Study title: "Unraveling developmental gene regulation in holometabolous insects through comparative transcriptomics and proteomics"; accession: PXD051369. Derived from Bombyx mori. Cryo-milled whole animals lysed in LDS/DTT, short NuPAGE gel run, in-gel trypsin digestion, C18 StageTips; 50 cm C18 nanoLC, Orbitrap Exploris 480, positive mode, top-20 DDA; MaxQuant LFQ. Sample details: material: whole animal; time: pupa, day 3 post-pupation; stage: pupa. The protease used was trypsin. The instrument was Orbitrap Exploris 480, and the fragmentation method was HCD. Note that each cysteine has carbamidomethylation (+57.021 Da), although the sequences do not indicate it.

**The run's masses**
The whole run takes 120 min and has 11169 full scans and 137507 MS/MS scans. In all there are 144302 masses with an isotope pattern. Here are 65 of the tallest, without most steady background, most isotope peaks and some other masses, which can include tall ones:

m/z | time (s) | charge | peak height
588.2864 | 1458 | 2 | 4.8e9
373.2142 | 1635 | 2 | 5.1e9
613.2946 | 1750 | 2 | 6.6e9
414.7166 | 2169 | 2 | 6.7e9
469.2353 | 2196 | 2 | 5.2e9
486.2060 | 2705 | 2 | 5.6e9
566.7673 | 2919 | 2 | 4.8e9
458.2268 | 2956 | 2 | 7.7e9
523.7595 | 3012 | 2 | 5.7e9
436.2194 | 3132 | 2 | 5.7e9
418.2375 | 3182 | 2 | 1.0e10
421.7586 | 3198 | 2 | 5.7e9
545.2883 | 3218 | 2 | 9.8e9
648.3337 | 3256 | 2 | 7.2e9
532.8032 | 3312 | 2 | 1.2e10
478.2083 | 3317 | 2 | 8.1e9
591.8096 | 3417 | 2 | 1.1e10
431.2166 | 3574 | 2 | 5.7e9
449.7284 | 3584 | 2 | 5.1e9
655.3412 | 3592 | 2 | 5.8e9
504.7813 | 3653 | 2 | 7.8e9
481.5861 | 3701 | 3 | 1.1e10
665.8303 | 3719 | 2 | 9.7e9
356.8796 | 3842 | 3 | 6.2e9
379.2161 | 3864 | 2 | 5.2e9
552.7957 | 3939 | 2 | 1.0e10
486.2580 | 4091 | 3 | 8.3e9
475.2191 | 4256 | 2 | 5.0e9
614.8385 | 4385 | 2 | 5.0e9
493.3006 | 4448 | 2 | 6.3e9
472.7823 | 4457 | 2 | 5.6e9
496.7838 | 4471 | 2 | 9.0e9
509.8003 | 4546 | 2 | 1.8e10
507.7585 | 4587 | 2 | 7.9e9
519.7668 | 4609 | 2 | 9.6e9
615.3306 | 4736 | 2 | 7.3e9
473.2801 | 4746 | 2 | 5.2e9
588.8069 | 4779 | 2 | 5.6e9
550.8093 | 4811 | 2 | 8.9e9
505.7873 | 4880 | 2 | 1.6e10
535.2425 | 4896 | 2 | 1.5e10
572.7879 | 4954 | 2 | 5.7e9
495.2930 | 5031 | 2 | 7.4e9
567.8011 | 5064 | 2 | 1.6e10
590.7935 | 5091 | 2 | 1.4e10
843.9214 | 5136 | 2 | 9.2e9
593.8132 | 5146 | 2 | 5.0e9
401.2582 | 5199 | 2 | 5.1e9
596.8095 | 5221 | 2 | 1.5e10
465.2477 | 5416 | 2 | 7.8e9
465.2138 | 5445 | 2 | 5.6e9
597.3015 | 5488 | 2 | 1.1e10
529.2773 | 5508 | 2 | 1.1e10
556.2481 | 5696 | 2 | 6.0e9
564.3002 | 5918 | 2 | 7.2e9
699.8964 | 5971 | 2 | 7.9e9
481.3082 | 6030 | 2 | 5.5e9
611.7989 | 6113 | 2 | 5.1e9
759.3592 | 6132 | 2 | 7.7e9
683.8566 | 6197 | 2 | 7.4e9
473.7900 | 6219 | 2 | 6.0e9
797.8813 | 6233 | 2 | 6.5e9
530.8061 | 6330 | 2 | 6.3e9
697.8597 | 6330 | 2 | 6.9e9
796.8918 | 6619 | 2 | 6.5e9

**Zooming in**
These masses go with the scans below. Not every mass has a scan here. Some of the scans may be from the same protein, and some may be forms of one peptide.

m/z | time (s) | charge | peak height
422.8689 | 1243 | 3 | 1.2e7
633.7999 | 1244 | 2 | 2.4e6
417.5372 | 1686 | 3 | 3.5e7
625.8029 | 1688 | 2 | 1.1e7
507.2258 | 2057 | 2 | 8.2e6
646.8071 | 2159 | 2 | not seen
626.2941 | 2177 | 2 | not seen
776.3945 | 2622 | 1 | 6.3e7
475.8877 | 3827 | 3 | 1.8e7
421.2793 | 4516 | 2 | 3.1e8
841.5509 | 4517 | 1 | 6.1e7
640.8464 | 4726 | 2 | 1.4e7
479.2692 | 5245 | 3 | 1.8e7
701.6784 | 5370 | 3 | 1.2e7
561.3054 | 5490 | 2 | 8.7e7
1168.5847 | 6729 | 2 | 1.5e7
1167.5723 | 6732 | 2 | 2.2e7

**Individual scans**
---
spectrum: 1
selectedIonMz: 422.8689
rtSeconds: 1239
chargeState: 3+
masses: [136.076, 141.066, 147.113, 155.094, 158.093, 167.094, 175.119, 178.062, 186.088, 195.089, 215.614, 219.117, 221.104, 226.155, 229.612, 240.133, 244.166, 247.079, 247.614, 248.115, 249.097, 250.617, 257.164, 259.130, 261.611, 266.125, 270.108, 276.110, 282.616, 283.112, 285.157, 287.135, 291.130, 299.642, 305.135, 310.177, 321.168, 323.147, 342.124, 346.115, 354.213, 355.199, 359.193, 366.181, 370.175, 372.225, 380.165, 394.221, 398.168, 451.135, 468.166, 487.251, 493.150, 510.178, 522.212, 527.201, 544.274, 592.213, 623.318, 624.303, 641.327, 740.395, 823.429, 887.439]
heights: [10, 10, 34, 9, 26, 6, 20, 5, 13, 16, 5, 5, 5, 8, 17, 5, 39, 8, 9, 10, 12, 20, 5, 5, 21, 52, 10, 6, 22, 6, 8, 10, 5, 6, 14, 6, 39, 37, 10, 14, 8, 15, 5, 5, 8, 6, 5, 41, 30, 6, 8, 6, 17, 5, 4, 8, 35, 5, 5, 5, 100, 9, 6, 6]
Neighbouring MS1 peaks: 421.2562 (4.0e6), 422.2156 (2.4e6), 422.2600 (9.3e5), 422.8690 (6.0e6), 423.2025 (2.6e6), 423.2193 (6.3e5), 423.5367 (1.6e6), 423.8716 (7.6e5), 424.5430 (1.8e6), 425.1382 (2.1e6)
Hits:
  NAGHM[Oxidation]VPGDQPK [0.99]
Protein: Carboxypeptidase (101740973, A0A8R1WLE0)
Interpreted peaks: y(1) 147.113, a(2) 158.093, b(2) 186.088, y(2)-H2O 226.155, y(2) 244.166, int. AGH 266.125, int. PGD 270.108, y(6)(2+) 321.168, int. GHM[Oxidation] 342.124, y(3)-H2O 354.213, y(3)-NH3 355.199, y(3) 372.225, b(4) 380.165, int. PGDQ 398.168, y(4) 487.251, b(5)-NH3 510.178, b(5) 527.201, y(5) 544.274, y(6)-H2O 623.318, y(6)-NH3 624.303, y(6) 641.327, y(7) 740.395, y(8)-CH4SO 823.429, y(8) 887.439

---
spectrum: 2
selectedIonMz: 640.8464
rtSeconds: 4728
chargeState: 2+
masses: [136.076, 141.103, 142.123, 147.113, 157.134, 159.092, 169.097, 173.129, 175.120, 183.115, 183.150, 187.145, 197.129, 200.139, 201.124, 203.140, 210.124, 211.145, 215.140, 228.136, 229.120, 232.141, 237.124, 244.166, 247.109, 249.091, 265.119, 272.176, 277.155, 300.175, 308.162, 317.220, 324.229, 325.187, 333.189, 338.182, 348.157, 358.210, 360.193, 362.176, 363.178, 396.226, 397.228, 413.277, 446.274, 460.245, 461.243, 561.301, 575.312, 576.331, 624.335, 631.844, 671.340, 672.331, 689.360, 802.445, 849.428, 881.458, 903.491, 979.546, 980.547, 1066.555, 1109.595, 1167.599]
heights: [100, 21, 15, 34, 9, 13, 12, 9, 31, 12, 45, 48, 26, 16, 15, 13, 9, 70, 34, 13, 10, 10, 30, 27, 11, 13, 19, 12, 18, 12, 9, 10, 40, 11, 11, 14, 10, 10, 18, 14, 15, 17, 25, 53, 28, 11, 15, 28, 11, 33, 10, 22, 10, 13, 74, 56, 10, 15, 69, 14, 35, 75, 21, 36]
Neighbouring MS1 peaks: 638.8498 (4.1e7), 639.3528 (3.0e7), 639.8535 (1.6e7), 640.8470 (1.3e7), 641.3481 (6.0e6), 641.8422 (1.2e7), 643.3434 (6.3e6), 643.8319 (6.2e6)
Hits:
  ITYTIQDITGR [0.99]
Protein: Replication protein A middle subunit (BmRPA2, Q5TLD2)
Interpreted peaks: immonium Y 136.076, y(1) 175.120, a(2) 187.145, b(2)-H2O 197.129, int. DI-CO 201.124, b(2) 215.140, int. DI 229.120, y(2) 232.141, int. TY-CO 237.124, int. TY-H2O 247.109, int. TY 265.119, y(3) 333.189, b(3)-H2O 360.193, y(4) 446.274, b(4)-H2O 461.243, y(5) 561.301, prec-H2O(2+) 631.844, y(6)-NH3 672.331, y(6) 689.360, y(7) 802.445, y(8) 903.491, y(9) 1066.555, y(10) 1167.599

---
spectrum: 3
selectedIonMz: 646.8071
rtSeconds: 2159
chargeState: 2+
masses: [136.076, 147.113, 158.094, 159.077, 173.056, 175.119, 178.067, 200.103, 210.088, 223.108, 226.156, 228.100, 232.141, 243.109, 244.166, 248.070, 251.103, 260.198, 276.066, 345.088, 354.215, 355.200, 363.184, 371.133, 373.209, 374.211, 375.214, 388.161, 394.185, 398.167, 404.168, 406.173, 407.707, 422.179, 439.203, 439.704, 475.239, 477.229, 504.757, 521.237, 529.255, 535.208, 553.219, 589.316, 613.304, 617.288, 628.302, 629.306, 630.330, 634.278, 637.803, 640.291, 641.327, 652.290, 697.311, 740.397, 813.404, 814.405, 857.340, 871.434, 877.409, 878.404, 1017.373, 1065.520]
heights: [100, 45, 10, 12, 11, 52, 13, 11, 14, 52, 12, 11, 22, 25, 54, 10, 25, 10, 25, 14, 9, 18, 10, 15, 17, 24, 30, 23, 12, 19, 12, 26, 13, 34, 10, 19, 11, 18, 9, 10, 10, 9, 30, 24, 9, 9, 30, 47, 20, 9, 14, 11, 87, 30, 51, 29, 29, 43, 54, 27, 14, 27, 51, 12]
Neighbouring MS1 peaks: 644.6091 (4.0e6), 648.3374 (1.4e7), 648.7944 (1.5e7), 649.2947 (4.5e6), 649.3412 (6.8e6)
Compared with scan 1, this peptide measures about 26.01 Da heavier. The peaks in common include scan 1's y(1), y(2), y(6) and y(7). Moved by the same mass: scan 1's b(5) to 553.219.
Hits:
  [Acetyl]-NAGHMVPGDQPK [0.80]
Protein: Carboxypeptidase (101740973, A0A8R1WLE0), if the peptide is right
Interpreted peaks: y(1) 147.113, a(2) 200.103, b(2)-H2O 210.088, y(2)-H2O 226.156, b(2) 228.100, y(2) 244.166, y(3)-H2O 354.215, y(3)-NH3 355.200, a(4) 394.185, int. PGDQ 398.167, b(4)-H2O 404.168, b(4) 422.179, y(9)(2+) 504.757, b(5)-H2O 535.208, b(5) 553.219, b(6)-H2O 634.278, prec-H2O(2+) 637.803, y(6) 641.327, b(6) 652.290, y(7) 740.397, y(8) 871.434, y(10) 1065.520

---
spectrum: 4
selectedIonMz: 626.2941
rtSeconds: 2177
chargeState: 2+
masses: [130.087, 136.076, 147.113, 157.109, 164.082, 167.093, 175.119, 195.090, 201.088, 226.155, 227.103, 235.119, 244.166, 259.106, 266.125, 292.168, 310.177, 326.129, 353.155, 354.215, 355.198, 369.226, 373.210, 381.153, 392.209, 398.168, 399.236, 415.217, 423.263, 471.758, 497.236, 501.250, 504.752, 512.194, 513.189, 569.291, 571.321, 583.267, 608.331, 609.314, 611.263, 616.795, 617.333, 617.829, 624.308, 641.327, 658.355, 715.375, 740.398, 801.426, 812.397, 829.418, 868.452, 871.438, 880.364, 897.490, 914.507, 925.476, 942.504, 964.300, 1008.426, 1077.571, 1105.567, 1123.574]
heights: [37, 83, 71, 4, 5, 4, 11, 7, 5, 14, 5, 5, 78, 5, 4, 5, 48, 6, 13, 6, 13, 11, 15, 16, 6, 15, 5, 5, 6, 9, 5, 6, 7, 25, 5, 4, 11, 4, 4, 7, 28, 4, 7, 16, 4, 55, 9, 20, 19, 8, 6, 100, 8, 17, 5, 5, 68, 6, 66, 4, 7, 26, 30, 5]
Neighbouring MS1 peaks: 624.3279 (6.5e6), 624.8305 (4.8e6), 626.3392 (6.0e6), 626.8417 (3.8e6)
Compared with scan 1, this peptide measures about 15.01 Da lighter. Recurring here: scan 1's y(1), y(2), y(6) and y(7). Shifted by that mass: that scan's b(5) to 512.194.
Hits:
  N[Deamidated]AGHMVPGDQPK [0.95]
Protein: Carboxypeptidase (101740973, A0A8R1WLE0)
Interpreted peaks: y(1)-NH3 130.087, y(1) 147.113, y(2)-H2O 226.155, y(2) 244.166, int. AGH 266.125, int. GHM 326.129, y(3)-H2O 354.215, y(3)-NH3 355.198, b(4) 381.153, int. PGDQ 398.168, y(9)(2+) 504.752, b(5) 512.194, a(6) 583.267, b(6) 611.263, y(6) 641.327, y(7) 740.398, y(8) 871.438, b(9) 880.364, b(10) 1008.426

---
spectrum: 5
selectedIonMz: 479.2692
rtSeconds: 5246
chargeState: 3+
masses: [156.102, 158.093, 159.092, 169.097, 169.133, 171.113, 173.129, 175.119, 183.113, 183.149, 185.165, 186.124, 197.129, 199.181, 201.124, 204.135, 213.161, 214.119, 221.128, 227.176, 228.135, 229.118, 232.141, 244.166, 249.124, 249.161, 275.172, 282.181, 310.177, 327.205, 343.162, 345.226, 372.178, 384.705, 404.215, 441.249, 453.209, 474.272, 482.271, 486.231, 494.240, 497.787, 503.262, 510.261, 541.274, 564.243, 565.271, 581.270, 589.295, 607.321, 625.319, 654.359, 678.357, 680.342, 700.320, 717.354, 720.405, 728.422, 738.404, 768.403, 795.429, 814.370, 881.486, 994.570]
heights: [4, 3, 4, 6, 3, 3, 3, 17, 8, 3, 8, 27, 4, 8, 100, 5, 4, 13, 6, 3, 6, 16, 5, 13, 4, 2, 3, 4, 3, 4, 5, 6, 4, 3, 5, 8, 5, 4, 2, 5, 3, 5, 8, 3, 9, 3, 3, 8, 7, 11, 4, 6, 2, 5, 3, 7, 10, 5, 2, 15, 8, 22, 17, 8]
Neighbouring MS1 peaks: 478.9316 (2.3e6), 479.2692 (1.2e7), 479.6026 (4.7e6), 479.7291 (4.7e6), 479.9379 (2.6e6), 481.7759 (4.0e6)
Hits:
  DLNVILNLHEAGK [0.99]
Protein: Tryptophan--tRNA ligase, cytoplasmic (A0A8R1WEP8)
Interpreted peaks: y(2)-H2O 186.124, a(2) 201.124, y(2) 204.135, b(2) 229.118, y(3) 275.172, int. LNV 327.205, b(3) 343.162, y(7)(2+) 384.705, y(4) 404.215, y(8)(2+) 441.249, int. NLHE 494.240, y(9)(2+) 497.787, y(5) 541.274, y(6) 654.359, y(7) 768.403, y(8) 881.486, y(9) 994.570

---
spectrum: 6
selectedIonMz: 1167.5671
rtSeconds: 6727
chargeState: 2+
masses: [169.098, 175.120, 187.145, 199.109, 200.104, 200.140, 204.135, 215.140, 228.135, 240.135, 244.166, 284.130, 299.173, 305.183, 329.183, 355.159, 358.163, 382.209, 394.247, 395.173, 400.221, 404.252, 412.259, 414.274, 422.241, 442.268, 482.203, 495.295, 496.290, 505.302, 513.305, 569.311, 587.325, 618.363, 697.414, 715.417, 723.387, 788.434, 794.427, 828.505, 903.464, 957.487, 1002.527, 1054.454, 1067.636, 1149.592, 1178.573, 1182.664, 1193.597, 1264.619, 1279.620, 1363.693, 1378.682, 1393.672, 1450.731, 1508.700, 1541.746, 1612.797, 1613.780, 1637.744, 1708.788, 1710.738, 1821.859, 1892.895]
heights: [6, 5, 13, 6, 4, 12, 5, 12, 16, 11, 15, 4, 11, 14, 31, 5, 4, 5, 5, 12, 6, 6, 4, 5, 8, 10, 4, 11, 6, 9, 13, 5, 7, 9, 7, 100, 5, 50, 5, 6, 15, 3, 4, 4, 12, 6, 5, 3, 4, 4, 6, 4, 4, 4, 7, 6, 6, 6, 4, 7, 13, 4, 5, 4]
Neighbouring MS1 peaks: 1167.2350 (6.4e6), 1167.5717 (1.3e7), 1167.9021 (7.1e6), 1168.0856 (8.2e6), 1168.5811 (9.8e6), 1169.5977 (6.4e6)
Hits:
  TINIAIAEDEDFVDPWTVTGK [0.90]
Protein: Tryptophan--tRNA ligase, cytoplasmic (A0A8R1WEP8)
Interpreted peaks: a(2) 187.145, int. IN-CO 200.140, y(2) 204.135, b(2) 215.140, int. IN 228.135, int. NIA 299.173, y(3) 305.183, b(3) 329.183, y(4) 404.252, int. INIA 412.259, a(4) 414.274, b(4) 442.268, b(5)-H2O 495.295, y(5) 505.302, b(5) 513.305, y(7) 788.434, y(8) 903.464, y(9) 1002.527, y(10) 1149.592, y(11) 1264.619, y(12) 1393.672, y(13) 1508.700, y(14) 1637.744, y(15) 1708.788, y(16) 1821.859, y(17) 1892.895

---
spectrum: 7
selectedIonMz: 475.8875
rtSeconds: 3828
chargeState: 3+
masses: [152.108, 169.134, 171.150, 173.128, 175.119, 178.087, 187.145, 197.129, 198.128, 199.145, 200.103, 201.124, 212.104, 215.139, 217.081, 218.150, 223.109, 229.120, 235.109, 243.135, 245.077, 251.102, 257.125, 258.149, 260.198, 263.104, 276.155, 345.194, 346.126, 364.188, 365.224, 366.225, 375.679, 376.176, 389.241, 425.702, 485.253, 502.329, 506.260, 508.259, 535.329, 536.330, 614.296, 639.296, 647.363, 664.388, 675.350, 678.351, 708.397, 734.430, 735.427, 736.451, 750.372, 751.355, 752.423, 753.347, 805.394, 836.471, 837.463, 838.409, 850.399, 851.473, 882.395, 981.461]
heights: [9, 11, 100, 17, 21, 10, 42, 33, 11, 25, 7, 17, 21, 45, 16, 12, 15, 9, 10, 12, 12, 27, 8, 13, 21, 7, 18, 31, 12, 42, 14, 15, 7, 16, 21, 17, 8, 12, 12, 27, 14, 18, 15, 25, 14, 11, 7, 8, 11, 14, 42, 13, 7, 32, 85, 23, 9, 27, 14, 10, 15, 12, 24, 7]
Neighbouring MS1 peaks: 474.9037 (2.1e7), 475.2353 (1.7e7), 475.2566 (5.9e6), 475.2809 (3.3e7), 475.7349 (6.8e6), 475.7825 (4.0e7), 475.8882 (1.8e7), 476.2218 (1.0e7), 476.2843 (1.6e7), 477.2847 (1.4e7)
Hits:
  VTDEVMHEYFR [0.90]
Protein: Tryptophan--tRNA ligase, cytoplasmic (A0A8R1WEP8)
Interpreted peaks: a(2) 173.128, y(1) 175.119, b(2) 201.124, y(5)(2+) 376.176, y(3) 485.253, y(4) 614.296, y(5) 751.355, y(6) 882.395, y(7) 981.461

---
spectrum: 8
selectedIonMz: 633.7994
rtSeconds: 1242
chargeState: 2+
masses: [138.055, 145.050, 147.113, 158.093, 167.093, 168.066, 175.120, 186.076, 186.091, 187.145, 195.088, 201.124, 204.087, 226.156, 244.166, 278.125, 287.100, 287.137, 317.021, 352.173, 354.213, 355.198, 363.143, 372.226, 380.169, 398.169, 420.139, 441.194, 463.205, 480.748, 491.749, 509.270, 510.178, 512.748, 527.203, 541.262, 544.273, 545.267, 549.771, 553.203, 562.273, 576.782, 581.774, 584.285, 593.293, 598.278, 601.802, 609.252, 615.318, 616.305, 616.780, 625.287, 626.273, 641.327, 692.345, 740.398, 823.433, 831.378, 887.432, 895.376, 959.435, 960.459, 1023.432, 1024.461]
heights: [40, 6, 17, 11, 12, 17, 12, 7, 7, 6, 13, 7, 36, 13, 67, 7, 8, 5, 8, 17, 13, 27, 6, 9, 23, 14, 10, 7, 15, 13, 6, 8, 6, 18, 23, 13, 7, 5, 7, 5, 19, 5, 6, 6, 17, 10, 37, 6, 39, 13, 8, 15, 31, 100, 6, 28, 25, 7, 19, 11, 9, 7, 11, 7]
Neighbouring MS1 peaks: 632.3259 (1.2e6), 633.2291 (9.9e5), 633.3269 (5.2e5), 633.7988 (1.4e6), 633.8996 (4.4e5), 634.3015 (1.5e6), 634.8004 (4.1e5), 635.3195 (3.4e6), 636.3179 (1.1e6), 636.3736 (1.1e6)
Same neutral mass as scan 1, at another charge and at about the same time. The peaks in common include scan 1's b(5), y(1), y(2), y(3), y(5), y(6), y(7) and y(8).
Hits:
  NAGHM[Oxidation]VPGDQPK [0.99]
Protein: Carboxypeptidase (101740973, A0A8R1WLE0)
Interpreted peaks: y(1) 147.113, a(2) 158.093, int. GH-CO 167.093, b(2) 186.091, int. GH 195.088, y(2)-H2O 226.156, y(2) 244.166, a(4) 352.173, y(3)-H2O 354.213, y(3)-NH3 355.198, b(4)-NH3 363.143, y(3) 372.226, b(4) 380.169, int. PGDQ 398.169, int. GHM[Oxidation]V 441.194, b(5)-CH4SO 463.205, y(9)-CH4SO(2+) 480.748, b(5)-NH3 510.178, y(9)(2+) 512.748, b(5) 527.203, y(10)(2+) 541.262, y(5) 544.273, b(6)-CH4SO 562.273, y(11)(2+) 576.782, a(6) 598.278, prec-CH4SO(2+) 601.802, b(6)-NH3 609.252, prec-NH3(2+) 625.287, b(6) 626.273, y(6) 641.327, y(7) 740.398, y(8)-CH4SO 823.433, b(9)-CH4SO 831.378, y(8) 887.432, b(9) 895.376, b(10)-CH4SO 959.435, b(10) 1023.432

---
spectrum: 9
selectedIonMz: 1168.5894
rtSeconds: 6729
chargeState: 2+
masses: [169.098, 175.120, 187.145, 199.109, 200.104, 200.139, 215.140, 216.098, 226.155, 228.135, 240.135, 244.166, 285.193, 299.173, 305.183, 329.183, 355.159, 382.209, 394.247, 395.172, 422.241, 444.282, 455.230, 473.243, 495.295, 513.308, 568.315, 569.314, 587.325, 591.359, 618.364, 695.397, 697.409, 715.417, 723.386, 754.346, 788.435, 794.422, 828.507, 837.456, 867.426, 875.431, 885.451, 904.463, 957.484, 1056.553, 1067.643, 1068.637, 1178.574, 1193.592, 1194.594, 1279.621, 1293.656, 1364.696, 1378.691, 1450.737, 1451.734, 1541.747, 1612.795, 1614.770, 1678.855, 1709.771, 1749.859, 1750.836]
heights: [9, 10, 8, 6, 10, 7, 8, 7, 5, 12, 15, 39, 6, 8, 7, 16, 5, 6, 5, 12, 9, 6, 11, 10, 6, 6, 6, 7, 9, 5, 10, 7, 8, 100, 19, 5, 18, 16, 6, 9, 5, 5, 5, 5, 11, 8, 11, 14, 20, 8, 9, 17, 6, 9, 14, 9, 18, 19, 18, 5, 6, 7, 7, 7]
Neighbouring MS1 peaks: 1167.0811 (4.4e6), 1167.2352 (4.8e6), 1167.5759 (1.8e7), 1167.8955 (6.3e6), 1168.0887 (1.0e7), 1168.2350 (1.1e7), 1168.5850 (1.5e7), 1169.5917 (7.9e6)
Hits:
  AGALNTENLSAVDMNELFSIPK selected as M+2 [0.90]
Interpreted peaks: b(3) 200.104, y(2)-H2O 226.155, y(2) 244.166, y(4) 444.282, y(5) 591.359, b(8)-NH3 754.346, b(9)-NH3 867.426, y(10) 1193.592, y(10)+i 1194.594, y(13) 1450.737, y(13)+i 1451.734

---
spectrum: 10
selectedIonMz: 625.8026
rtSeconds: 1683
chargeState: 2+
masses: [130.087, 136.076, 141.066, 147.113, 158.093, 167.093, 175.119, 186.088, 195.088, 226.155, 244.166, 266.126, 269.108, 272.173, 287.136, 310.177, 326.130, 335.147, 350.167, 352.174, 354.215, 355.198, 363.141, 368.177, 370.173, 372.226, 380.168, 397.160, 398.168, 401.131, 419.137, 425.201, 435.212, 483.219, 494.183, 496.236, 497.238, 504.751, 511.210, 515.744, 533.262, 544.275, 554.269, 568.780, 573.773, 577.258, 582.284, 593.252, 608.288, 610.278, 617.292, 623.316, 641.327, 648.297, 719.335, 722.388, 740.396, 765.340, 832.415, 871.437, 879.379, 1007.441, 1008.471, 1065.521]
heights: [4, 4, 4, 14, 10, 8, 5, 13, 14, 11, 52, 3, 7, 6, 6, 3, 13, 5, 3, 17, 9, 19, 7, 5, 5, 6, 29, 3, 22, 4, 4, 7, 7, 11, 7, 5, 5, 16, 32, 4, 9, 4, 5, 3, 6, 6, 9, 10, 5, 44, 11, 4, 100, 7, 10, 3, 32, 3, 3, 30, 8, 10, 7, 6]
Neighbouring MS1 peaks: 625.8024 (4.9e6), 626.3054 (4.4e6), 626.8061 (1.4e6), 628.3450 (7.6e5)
Against scan 4, the neutral mass is about 0.98 Da lighter. Shared peaks include that scan's y(1), y(2), y(6), y(7), y(8) and y(9)(2+). Moved by the same mass: scan 4's b(4) to 380.168, b(5) to 511.210, b(6) to 610.278, b(9) to 879.379, b(10) to 1007.441.
Hits:
  NAGHMVPGDQPK [0.99]
Protein: Carboxypeptidase (101740973, A0A8R1WLE0)
Interpreted peaks: y(1)-NH3 130.087, y(1) 147.113, a(2) 158.093, int. GH-CO 167.093, b(2) 186.088, int. GH 195.088, y(2)-H2O 226.155, y(2) 244.166, int. AGH 266.126, int. HM 269.108, int. GHM 326.130, a(4) 352.174, y(3)-H2O 354.215, y(3)-NH3 355.198, b(4)-NH3 363.141, int. HMV 368.177, y(3) 372.226, b(4) 380.168, int. PGDQ 398.168, int. GHMV 425.201, b(5)-NH3 494.183, y(9)-NH3(2+) 496.236, y(9)(2+) 504.751, b(5) 511.210, y(10)(2+) 533.262, y(5) 544.275, y(11)(2+) 568.780, a(6) 582.284, b(6)-NH3 593.252, b(6) 610.278, prec-NH3(2+) 617.292, y(6)-H2O 623.316, y(6) 641.327, y(7)-H2O 722.388, y(7) 740.396, y(8) 871.437, b(9) 879.379, b(10) 1007.441, y(10) 1065.521

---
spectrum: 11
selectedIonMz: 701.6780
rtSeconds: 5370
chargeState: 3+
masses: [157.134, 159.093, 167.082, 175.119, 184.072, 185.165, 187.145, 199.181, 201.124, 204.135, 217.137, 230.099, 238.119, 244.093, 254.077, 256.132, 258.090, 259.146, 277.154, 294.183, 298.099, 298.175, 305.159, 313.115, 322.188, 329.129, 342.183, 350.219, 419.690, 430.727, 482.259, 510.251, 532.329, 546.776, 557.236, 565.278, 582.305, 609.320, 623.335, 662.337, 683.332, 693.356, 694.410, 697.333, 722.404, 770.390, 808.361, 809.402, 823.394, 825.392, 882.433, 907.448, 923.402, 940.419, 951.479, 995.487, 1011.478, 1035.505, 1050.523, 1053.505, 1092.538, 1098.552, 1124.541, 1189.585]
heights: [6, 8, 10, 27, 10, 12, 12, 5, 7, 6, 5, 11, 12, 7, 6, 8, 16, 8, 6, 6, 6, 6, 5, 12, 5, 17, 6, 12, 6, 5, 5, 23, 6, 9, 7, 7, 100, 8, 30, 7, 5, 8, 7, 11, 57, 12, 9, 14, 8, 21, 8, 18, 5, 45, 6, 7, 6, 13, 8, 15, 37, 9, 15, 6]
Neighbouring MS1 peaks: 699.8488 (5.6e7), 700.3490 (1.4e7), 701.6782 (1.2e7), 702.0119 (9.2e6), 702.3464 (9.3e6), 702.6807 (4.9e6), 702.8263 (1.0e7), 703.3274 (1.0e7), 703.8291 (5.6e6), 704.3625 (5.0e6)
Hits:
  IVHCLVPCAIDQDPYFR [0.99]
Protein: Tryptophan--tRNA ligase, cytoplasmic (A0A8R1WEP8)
Interpreted peaks: y(1) 175.119, a(2) 185.165, int. DQ 244.093, int. PC 258.090, int. HC 298.099, y(2)-NH3 305.159, y(2) 322.188, int. PCA 329.129, b(3) 350.219, a(4) 482.259, b(4) 510.251, int. PCAID 557.236, y(4)-NH3 565.278, y(4) 582.305, b(5) 623.335, a(6) 694.410, y(5) 697.333, b(6) 722.404, y(6)-NH3 808.361, y(6) 825.392, y(7) 940.419, b(9) 1050.523, y(8) 1053.505, y(9) 1124.541

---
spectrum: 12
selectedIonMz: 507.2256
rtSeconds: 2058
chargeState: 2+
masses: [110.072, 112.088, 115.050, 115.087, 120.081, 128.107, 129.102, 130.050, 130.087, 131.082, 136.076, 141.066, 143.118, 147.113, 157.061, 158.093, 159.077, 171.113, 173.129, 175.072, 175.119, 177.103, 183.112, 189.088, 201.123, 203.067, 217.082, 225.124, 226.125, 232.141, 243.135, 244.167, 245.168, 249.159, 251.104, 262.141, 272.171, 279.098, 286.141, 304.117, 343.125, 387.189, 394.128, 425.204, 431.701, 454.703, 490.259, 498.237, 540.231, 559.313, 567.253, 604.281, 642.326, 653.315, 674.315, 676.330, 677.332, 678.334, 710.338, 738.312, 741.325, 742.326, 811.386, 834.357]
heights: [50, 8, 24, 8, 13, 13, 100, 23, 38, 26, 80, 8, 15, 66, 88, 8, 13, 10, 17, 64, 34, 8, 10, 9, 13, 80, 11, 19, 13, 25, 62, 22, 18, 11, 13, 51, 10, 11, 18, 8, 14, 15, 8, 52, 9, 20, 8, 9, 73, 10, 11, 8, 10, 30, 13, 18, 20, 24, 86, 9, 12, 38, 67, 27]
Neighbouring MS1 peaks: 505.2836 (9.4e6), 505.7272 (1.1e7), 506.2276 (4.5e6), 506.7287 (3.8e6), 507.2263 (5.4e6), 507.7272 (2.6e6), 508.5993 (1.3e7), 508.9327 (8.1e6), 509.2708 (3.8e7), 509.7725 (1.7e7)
Hits:
  SDTGIDYDK [0.99]
Protein: Tryptophan--tRNA ligase, cytoplasmic (A0A8R1WEP8)
Interpreted peaks: y(1)-H2O 129.102, y(1)-NH3 130.087, int. TG-CO 131.082, immonium Y 136.076, int. TG-H2O 141.066, int. GI-CO 143.118, y(1) 147.113, int. TG 159.077, int. GI 171.113, a(2) 175.072, int. DT-CO 189.088, b(2) 203.067, int. DT 217.082, int. DY-CO 251.104, y(2) 262.141, int. DY 279.098, int. GID 286.141, b(3) 304.117, b(4)-H2O 343.125, int. DTGI 387.189, int. DYD 394.128, y(3) 425.204, y(8)-H2O(2+) 454.703, y(4) 540.231, y(5) 653.315, y(6) 710.338, y(7) 811.386

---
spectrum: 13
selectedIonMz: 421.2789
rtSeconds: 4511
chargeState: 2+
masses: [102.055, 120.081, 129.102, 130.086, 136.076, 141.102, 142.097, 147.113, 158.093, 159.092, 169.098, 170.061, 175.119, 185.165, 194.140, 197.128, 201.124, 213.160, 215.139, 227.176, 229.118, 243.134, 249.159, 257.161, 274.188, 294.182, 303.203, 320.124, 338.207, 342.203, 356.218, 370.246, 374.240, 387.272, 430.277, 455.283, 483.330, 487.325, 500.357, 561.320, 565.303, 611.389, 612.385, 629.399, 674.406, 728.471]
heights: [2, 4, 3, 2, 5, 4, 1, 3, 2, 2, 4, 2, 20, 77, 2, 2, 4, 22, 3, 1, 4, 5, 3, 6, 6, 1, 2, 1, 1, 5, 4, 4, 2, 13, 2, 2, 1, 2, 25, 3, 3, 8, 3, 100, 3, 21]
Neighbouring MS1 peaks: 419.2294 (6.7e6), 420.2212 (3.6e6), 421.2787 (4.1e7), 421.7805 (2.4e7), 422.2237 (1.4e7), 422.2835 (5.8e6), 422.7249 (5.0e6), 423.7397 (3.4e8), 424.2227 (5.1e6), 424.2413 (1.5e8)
Hits:
  LVEILVR [0.99]
Protein: Carboxypeptidase (101740973, A0A8R1WLE0)
Interpreted peaks: immonium E 102.055, y(1)-NH3 158.093, y(1) 175.119, a(2) 185.165, int. VE-CO 201.124, b(2) 213.160, int. EI-CO 215.139, int. IL 227.176, int. VE 229.118, int. EI 243.134, y(2)-NH3 257.161, y(2) 274.188, int. EIL-H2O 338.207, b(3) 342.203, int. EIL 356.218, y(3)-NH3 370.246, y(3) 387.272, b(4) 455.283, y(4)-NH3 483.330, y(4) 500.357, y(5)-H2O 611.389, y(5) 629.399, y(6) 728.471

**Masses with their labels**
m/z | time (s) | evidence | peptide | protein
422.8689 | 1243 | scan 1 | NAGHM[Oxidation]VPGDQPK | Carboxypeptidase (A0A8R1WLE0)
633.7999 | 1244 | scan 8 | NAGHM[Oxidation]VPGDQPK | Carboxypeptidase (A0A8R1WLE0)
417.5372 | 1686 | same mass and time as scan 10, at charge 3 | NAGHMVPGDQPK | Carboxypeptidase (A0A8R1WLE0)
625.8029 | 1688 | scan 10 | NAGHMVPGDQPK | Carboxypeptidase (A0A8R1WLE0)
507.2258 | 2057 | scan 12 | SDTGIDYDK | Tryptophan--tRNA ligase, cytoplasmic (A0A8R1WEP8)
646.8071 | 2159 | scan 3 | [Acetyl]-NAGHMVPGDQPK (uncertain) | Carboxypeptidase (A0A8R1WLE0), if the peptide is right
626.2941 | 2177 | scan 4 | N[Deamidated]AGHMVPGDQPK | Carboxypeptidase (A0A8R1WLE0)
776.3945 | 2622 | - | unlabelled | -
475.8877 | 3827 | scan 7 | VTDEVMHEYFR | Tryptophan--tRNA ligase, cytoplasmic (A0A8R1WEP8)
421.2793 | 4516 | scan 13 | LVEILVR | Carboxypeptidase (A0A8R1WLE0)
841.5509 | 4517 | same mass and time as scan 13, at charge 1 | LVEILVR | Carboxypeptidase (A0A8R1WLE0)
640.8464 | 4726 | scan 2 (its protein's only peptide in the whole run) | ITYTIQDITGR | BmRPA2 (rests on one peptide)
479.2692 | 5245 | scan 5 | DLNVILNLHEAGK | Tryptophan--tRNA ligase, cytoplasmic (A0A8R1WEP8)
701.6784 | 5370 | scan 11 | IVHCLVPCAIDQDPYFR | Tryptophan--tRNA ligase, cytoplasmic (A0A8R1WEP8)
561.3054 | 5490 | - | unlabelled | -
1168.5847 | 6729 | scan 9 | AGALNTENLSAVDMNELFSIPK selected as M+2 | -
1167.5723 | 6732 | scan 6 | TINIAIAEDEDFVDPWTVTGK | Tryptophan--tRNA ligase, cytoplasmic (A0A8R1WEP8)

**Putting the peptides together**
- Scans 1, 4, 8, 10 and 13: 2 peptides of Carboxypeptidase (101740973, A0A8R1WLE0). These scans cover residues 429-447 of its 475 residues. Scan 3 may belong here too.
- Scans 5, 6, 7, 11 and 12: 5 peptides of Tryptophan--tRNA ligase, cytoplasmic (A0A8R1WEP8). These scans cover residues 6-35, 75-87, 234-250 and 384-394 of its 400 residues.